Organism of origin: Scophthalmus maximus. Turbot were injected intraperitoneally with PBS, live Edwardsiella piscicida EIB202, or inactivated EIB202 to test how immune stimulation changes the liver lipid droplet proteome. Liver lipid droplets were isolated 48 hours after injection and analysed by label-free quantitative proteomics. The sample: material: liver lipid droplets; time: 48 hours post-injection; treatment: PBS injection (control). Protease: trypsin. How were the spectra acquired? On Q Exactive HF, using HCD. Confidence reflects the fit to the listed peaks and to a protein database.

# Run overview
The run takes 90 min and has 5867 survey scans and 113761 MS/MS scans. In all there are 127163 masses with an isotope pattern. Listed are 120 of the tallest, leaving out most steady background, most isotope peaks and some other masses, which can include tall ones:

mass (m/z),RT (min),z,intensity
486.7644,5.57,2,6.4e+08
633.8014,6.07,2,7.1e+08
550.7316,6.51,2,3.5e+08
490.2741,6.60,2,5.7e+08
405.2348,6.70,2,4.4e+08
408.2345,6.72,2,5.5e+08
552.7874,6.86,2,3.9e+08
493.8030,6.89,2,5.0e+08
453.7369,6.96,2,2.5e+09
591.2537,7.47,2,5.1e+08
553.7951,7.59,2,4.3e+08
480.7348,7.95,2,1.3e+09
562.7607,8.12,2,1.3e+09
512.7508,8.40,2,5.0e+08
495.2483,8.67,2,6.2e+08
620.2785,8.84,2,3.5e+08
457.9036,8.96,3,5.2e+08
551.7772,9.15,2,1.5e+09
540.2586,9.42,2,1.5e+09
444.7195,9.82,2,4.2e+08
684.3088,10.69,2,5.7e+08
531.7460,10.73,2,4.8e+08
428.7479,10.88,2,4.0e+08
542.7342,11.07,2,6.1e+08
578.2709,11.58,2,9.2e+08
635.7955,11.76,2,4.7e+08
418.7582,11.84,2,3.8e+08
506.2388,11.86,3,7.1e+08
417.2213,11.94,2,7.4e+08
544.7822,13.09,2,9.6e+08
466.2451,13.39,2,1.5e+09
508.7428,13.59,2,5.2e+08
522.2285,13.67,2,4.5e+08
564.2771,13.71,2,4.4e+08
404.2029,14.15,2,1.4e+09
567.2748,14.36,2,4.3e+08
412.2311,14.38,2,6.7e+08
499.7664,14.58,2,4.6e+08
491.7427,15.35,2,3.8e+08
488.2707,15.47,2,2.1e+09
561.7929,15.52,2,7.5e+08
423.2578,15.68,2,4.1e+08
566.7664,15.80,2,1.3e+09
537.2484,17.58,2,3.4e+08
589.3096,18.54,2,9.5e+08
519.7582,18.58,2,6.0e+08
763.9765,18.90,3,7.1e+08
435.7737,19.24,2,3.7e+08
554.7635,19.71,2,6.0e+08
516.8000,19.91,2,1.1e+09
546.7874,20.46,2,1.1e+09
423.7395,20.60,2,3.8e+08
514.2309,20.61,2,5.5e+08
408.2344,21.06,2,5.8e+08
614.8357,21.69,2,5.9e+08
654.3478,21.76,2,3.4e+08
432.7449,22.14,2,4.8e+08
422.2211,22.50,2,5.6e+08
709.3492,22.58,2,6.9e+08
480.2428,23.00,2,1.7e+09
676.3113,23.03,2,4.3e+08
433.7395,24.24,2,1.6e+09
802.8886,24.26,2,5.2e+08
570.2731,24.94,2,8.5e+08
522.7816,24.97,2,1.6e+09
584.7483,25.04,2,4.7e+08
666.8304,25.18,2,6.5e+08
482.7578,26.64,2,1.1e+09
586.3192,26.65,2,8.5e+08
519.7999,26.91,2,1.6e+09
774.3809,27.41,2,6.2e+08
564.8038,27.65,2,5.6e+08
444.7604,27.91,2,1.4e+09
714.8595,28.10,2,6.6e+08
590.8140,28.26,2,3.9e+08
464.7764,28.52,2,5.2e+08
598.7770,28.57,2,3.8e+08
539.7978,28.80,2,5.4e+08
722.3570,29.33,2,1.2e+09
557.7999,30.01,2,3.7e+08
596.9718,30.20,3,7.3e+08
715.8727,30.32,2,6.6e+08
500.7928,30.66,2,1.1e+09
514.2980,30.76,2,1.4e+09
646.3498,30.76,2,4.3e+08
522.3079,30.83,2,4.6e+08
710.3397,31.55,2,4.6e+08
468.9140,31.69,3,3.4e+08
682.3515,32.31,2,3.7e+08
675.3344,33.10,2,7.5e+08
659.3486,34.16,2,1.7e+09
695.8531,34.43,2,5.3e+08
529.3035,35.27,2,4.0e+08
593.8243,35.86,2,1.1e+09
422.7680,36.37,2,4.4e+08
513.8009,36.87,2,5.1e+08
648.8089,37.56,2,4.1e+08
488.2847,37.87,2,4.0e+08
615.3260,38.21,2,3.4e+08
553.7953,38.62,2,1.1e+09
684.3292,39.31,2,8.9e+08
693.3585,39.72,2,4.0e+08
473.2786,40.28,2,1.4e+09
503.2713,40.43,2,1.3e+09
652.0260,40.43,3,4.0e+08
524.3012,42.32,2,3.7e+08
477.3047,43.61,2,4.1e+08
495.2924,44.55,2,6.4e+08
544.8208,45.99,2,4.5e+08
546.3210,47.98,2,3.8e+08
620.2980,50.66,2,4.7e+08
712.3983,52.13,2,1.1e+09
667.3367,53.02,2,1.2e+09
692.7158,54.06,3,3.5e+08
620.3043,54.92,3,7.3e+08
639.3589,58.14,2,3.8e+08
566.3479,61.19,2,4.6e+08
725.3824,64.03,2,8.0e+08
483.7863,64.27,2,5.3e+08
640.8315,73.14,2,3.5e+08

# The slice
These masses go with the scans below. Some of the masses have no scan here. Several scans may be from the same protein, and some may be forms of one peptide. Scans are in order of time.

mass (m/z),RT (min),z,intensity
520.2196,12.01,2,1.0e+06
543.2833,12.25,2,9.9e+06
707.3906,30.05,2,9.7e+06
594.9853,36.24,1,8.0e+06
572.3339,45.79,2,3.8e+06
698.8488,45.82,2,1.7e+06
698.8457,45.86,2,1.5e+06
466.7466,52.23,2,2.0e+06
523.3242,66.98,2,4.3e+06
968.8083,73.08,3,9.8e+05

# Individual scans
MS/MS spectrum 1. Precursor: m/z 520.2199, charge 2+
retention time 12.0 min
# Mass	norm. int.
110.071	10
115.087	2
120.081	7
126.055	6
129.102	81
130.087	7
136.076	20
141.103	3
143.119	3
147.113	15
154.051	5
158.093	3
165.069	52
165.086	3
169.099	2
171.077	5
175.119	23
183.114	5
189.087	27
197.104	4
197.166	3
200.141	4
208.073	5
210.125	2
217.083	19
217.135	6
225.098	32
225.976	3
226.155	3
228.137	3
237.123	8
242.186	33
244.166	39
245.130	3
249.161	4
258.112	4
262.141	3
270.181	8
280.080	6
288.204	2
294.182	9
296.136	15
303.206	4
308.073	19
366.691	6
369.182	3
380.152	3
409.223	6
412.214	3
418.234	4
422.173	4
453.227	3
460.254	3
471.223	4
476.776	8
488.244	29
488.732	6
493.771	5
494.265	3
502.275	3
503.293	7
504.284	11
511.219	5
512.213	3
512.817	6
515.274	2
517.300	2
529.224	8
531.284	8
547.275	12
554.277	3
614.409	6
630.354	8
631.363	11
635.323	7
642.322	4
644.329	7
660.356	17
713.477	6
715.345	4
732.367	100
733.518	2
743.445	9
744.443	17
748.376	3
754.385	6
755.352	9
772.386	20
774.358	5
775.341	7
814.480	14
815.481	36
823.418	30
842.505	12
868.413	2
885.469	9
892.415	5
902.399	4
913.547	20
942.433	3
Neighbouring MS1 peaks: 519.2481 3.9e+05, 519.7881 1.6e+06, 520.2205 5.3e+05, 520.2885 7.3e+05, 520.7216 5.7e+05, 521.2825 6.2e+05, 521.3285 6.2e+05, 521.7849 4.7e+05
Peak identities:
y(1): 175.119
y(4): 488.244
y(5): 635.323
y(6): 732.367
y(6) 2+: 366.691
y(7): 892.415
b(2): 308.073
y(1)-NH3: 158.093
y(4)-NH3: 471.223
y(6)-NH3: 715.345
a(2): 280.080
parent-H2O 2+: 511.219
F immonium: 120.081
Ranking:
  M[Oxidation]C[Carbamidomethyl]PFPSER, probability 80%
Protein: Myotubularin-related protein 14 (MTMR14, A0A2U9BHL9), if the peptide is right
Another precursor seems to contribute: SEYIEDGVK, 2+, precursor 520.25. Ions: y(1) 147.113, b(2) 217.083, y(3) 303.206, y(5) 547.275, y(6) 660.356, y(7) 823.418

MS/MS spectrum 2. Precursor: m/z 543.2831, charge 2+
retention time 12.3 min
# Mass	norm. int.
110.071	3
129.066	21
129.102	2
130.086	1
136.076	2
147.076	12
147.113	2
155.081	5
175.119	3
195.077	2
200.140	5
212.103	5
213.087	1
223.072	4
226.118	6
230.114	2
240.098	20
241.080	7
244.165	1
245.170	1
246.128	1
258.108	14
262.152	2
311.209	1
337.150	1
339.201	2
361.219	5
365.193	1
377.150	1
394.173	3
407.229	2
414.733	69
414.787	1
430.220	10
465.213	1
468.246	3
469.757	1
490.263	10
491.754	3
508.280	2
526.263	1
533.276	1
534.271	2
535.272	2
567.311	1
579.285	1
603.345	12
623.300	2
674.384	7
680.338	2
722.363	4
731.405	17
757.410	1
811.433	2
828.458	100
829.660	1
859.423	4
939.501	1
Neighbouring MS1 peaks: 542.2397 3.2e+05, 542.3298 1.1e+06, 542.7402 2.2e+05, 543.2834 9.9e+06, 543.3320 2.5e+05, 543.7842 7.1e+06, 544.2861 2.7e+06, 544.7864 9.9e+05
Peak identities:
y(1): 175.119
y(2): 262.152
y(3): 361.219
y(4): 490.263
y(5): 603.345
y(6): 674.384
y(7): 731.405
y(8): 828.458
y(8) 2+: 414.733
b(2): 258.108
y(8)-NH3: 811.433
y(9)-H2O 2+: 469.757
b(2)-H2O: 240.098
b(2)-NH3: 241.080
b(3)-H2O: 337.150
b(4)-H2O: 394.173
b(5)-H2O: 465.213
a(2): 230.114
int(GA): 129.066
int(PG): 155.081
int(QP): 226.118
int(PGAL): 339.201
int(PGALE): 468.246
int(PGALEV): 567.311
Ranking:
  EQPGALEVSR, probability 99%
Protein: Putative trimeric intracellular cation channel type B (TMEM38B, A0A2U9CFW7)
Another precursor seems to contribute: NIHVDTPYK, 2+, precursor 543.78. Ions: y(1) 147.113, b(3) 365.193, y(3) 407.229, y(4) 508.280, b(5) 579.285, y(5) 623.300, b(6) 680.338

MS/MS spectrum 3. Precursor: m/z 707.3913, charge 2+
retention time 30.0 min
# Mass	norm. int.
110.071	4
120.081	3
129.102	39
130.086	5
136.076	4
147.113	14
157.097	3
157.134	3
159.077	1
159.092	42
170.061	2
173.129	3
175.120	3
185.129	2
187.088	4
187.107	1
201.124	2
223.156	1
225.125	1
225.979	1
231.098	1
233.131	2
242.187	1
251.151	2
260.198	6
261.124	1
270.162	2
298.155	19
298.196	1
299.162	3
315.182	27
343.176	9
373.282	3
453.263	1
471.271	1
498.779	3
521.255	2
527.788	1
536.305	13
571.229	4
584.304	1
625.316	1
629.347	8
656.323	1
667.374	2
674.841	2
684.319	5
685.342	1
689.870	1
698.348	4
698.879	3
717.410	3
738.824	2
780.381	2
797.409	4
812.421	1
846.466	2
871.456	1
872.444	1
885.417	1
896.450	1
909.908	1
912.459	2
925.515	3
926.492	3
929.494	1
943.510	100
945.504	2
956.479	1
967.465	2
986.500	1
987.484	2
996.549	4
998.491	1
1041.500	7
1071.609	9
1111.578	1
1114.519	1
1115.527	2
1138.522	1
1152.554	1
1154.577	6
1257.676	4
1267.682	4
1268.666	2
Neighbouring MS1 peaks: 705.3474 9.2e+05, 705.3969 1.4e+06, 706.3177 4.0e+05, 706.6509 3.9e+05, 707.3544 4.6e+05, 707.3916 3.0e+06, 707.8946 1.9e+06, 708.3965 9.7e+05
Peak identities:
y(1): 147.113
y(2): 260.198
y(3): 373.282
y(6): 717.410
y(7): 846.466
y(8): 943.510
y(9): 1071.609
y(9) 2+: 536.305
y(10): 1257.676
y(10) 2+: 629.347
b(2): 157.097
b(3): 343.176
b(4): 471.271
b(8): 912.459
b(9): 1041.500
b(9) 2+: 521.255
b(10): 1154.577
b(11): 1267.682
y(1)-NH3: 130.086
y(2)-H2O: 242.187
y(8)-H2O: 925.515
y(8)-NH3: 926.492
y(9)-NH3 2+: 527.788
b(4)-H2O: 453.263
a(2): 129.102
a(3): 315.182
parent-NH3 2+: 698.879
int(ET): 231.098
int(PETNEL): 684.319
W immonium: 159.092
Ranking:
  GVWKPETNELLK, probability 99%
Protein: Putative trimeric intracellular cation channel type B (TMEM38B, A0A2U9CFW7)

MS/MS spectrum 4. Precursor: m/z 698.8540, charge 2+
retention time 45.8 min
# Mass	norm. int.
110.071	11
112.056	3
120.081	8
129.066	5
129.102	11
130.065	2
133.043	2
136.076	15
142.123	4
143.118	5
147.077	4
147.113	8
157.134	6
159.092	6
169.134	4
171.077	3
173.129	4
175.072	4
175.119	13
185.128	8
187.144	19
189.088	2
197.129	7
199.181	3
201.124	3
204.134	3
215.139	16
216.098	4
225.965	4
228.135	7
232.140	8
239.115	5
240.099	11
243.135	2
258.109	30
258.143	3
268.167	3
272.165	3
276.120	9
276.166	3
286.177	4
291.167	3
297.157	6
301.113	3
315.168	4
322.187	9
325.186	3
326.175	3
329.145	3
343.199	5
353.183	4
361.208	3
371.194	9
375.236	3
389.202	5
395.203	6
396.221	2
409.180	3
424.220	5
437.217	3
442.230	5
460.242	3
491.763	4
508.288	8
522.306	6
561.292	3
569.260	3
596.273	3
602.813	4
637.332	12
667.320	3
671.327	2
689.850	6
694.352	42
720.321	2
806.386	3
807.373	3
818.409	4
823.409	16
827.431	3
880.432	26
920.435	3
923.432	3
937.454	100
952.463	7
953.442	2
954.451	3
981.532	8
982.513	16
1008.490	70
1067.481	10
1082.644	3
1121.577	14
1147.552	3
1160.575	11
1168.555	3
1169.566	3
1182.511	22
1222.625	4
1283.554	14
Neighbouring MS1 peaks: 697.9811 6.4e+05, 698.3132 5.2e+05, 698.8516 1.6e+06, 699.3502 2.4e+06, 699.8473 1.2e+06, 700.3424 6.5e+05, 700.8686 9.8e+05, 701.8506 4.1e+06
Peak identities:
y(1): 175.119
y(2): 232.140
y(3): 395.203
y(4): 508.288
y(5): 637.332
y(6): 694.352
y(7): 880.432
y(8): 937.454
y(9): 1008.490
y(10): 1121.577
y(10) 2+: 561.292
y(11): 1222.625
b(2): 175.072
b(3): 276.120
b(4): 389.202
b(5): 460.242
y(8)-NH3: 920.435
y(11)-H2O 2+: 602.813
b(3)-H2O: 258.109
b(4)-H2O: 371.194
b(5)-H2O: 442.230
b(11)-H2O: 1147.552
a(2): 147.077
a(4): 361.208
int(AG): 129.066
int(LA-CO): 157.134
int(ST-H2O): 171.077
int(LA): 185.128
int(TL-CO): 187.144
int(ST): 189.088
int(TL-H2O): 197.129
int(TL): 215.139
int(EL): 243.135
int(TLA-H2O): 268.167
int(TLA): 286.177
int(TLAG): 343.199
Y immonium: 136.076
W immonium: 159.092
Ranking:
  SSTLAGWGELYGR, probability 90%
Protein: Myotubularin-related protein 14 (MTMR14, A0A2U9BHL9)

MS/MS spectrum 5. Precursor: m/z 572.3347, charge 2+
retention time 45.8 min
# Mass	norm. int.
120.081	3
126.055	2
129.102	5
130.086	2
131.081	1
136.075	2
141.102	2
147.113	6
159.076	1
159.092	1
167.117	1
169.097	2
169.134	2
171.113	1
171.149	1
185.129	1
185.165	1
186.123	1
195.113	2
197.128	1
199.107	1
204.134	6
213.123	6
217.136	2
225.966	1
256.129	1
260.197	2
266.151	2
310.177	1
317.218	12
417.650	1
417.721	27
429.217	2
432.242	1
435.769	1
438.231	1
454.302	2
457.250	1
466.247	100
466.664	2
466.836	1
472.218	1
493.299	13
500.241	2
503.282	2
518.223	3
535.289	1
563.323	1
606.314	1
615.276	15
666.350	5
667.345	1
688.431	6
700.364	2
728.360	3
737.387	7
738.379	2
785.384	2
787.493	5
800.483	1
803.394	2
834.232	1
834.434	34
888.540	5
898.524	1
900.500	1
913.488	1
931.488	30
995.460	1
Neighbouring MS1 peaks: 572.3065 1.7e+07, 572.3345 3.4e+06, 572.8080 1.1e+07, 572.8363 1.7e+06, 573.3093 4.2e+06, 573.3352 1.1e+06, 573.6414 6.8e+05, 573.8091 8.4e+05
Peak identities: -
Ranking: no reliable match

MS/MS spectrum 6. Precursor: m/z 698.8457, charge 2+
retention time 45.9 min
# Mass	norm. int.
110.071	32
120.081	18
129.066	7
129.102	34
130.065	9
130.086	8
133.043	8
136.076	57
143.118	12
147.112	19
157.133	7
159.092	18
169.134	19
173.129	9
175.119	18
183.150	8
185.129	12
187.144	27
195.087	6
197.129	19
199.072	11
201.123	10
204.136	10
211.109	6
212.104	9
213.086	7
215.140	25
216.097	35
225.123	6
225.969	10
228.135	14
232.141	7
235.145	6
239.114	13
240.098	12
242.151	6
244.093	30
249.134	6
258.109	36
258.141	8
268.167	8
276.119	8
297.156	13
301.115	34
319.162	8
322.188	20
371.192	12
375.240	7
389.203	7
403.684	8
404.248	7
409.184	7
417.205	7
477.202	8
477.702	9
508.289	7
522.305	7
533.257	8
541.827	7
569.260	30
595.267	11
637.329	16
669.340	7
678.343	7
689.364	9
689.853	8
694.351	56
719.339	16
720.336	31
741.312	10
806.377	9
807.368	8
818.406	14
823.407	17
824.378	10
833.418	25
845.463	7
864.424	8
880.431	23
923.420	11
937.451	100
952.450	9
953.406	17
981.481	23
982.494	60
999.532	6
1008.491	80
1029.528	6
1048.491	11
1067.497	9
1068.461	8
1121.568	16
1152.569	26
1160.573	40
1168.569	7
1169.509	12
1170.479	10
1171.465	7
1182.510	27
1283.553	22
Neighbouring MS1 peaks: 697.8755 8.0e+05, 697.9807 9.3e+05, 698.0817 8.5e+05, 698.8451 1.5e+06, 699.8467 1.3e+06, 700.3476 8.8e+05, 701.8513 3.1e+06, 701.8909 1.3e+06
The same precursor as scan 4 and at about the same time. Shared peaks include scan 4's y(2), y(4), y(5), y(6), y(7), y(8), y(9) and y(10).
Peak identities:
y(1): 175.119
y(2): 232.141
y(4): 508.289
y(5): 637.329
y(6): 694.351
y(7): 880.431
y(8): 937.451
y(9): 1008.491
y(10): 1121.568
b(3): 276.119
b(4): 389.203
b(3)-H2O: 258.109
b(4)-H2O: 371.192
int(LAG): 242.151
Y immonium: 136.076
W immonium: 159.092
Ranking:
  SSTLAGWGELYGR, probability 99%
Protein: Myotubularin-related protein 14 (MTMR14, A0A2U9BHL9)
Another precursor seems to contribute: HIDPEQLPVVYGGTLTDPDGDPHC[Carbamidomethyl]R, 4+, precursor 697.83. Ions: y(4) 569.260, b(6) 720.336, y(6) 741.312, b(7) 833.418

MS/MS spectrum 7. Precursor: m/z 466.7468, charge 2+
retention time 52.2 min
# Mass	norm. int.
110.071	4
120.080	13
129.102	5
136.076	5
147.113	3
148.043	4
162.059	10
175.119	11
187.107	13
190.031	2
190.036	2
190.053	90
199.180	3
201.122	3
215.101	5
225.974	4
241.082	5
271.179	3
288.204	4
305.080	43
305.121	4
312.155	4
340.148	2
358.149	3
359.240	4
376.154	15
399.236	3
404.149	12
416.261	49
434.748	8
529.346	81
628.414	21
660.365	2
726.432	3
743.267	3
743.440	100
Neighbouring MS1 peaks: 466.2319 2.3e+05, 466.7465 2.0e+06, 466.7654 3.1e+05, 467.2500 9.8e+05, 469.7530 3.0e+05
Peak identities:
y(1): 175.119
y(2): 288.204
y(3): 359.240
y(4): 416.261
y(5): 529.346
y(6): 628.414
y(7): 743.440
b(1): 190.053
b(2): 305.080
b(3): 404.149
y(2)-NH3: 271.179
y(4)-NH3: 399.236
b(2)-CH4SO: 241.082
b(3)-CH4SO: 340.148
a(1): 162.059
a(3): 376.154
parent-CH4SO 2+: 434.748
int(DV-CO): 187.107
int(DV): 215.101
Ranking:
  [Acetyl]-M[Oxidation]DVLGALR, probability 99%
Protein: Putative trimeric intracellular cation channel type B (TMEM38B, A0A2U9CFW7)

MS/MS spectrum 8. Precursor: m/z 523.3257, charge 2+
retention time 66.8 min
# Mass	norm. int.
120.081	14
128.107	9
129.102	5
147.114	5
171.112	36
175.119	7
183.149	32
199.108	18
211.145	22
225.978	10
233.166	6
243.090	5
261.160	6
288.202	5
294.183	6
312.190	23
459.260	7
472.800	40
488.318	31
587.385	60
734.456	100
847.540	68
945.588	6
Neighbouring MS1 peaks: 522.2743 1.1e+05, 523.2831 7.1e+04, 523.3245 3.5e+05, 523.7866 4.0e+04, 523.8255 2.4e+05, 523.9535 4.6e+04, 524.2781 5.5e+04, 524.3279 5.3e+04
Peak identities:
y(1): 175.119
y(2): 288.202
y(4): 488.318
y(5): 587.385
y(6): 734.456
y(7): 847.540
y(8) 2+: 472.800
b(2): 199.108
b(3): 312.190
b(4): 459.260
b(3)-H2O: 294.183
a(2): 171.112
int(PL-CO): 183.149
int(PL): 211.145
int(LF-CO): 233.166
int(LF): 261.160
F immonium: 120.081
Ranking:
  TPLFVSLLR, probability 99%
Protein: Myotubularin-related protein 14 (MTMR14, A0A2U9BHL9)

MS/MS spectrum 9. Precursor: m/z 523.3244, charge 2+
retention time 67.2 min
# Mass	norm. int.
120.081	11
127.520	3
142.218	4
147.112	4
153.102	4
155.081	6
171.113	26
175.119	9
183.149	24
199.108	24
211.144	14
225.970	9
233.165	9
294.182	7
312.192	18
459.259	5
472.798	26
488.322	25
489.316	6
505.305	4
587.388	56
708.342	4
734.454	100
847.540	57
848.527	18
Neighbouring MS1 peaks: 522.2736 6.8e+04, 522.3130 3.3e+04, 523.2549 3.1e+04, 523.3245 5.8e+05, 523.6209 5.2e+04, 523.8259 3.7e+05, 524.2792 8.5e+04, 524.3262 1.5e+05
The same precursor as scan 8 and at about the same time. The peaks in common include that scan's b(3), b(4), y(1), y(4), y(5), y(6), y(7) and y(8) 2+.
Peak identities:
y(1): 175.119
y(4): 488.322
y(5): 587.388
y(6): 734.454
y(7): 847.540
y(8) 2+: 472.798
b(2): 199.108
b(3): 312.192
b(4): 459.259
b(3)-H2O: 294.182
a(2): 171.113
int(PL-CO): 183.149
int(PL): 211.144
F immonium: 120.081
Ranking:
  TPLFVSLLR, probability 99%
Protein: Myotubularin-related protein 14 (MTMR14, A0A2U9BHL9)

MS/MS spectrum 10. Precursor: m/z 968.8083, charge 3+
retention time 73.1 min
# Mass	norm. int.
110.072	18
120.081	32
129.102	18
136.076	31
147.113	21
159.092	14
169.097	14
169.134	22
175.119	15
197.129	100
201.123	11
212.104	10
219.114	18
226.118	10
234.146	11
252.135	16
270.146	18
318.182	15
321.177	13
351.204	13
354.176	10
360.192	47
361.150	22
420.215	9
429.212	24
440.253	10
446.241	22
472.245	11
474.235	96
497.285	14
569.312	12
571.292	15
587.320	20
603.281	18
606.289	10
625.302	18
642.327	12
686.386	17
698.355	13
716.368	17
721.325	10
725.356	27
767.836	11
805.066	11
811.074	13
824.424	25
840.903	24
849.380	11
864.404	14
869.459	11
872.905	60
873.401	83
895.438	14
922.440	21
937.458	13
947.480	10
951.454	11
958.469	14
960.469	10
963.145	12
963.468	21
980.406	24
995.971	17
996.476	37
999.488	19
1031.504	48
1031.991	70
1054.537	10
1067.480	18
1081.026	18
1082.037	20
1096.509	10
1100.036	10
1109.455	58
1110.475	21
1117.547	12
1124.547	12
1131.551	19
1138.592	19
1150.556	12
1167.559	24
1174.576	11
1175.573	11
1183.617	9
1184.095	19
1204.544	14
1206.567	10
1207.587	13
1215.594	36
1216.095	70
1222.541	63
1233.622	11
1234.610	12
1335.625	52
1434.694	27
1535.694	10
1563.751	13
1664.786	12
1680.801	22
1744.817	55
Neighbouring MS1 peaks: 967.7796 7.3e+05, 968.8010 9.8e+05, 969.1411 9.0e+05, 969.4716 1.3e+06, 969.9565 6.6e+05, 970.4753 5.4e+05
Peak identities: -
Ranking: unidentified

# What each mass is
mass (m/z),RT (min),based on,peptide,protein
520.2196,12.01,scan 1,M[Oxidation]C[Carbamidomethyl]PFPSER (uncertain),"MTMR14, if the peptide is right"
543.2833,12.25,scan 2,EQPGALEVSR,TMEM38B
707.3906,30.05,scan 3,GVWKPETNELLK,TMEM38B
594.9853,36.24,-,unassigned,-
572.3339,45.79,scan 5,unassigned,-
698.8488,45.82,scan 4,SSTLAGWGELYGR,MTMR14
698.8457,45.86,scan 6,SSTLAGWGELYGR,MTMR14
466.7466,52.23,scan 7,[Acetyl]-M[Oxidation]DVLGALR,TMEM38B
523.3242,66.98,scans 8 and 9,TPLFVSLLR,MTMR14
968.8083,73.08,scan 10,unassigned,-

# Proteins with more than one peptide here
- Scans 2, 3 and 7: 3 peptides of Putative trimeric intracellular cation channel type B (TMEM38B, A0A2U9CFW7). These scans cover residues 2-9, 40-49 and 172-183 of its 325 residues.
- Scans 4, 6, 8 and 9: 2 peptides of Myotubularin-related protein 14 (MTMR14, A0A2U9BHL9). These scans cover residues 136-148 and 329-337 of its 655 residues. Scan 1 may belong here too.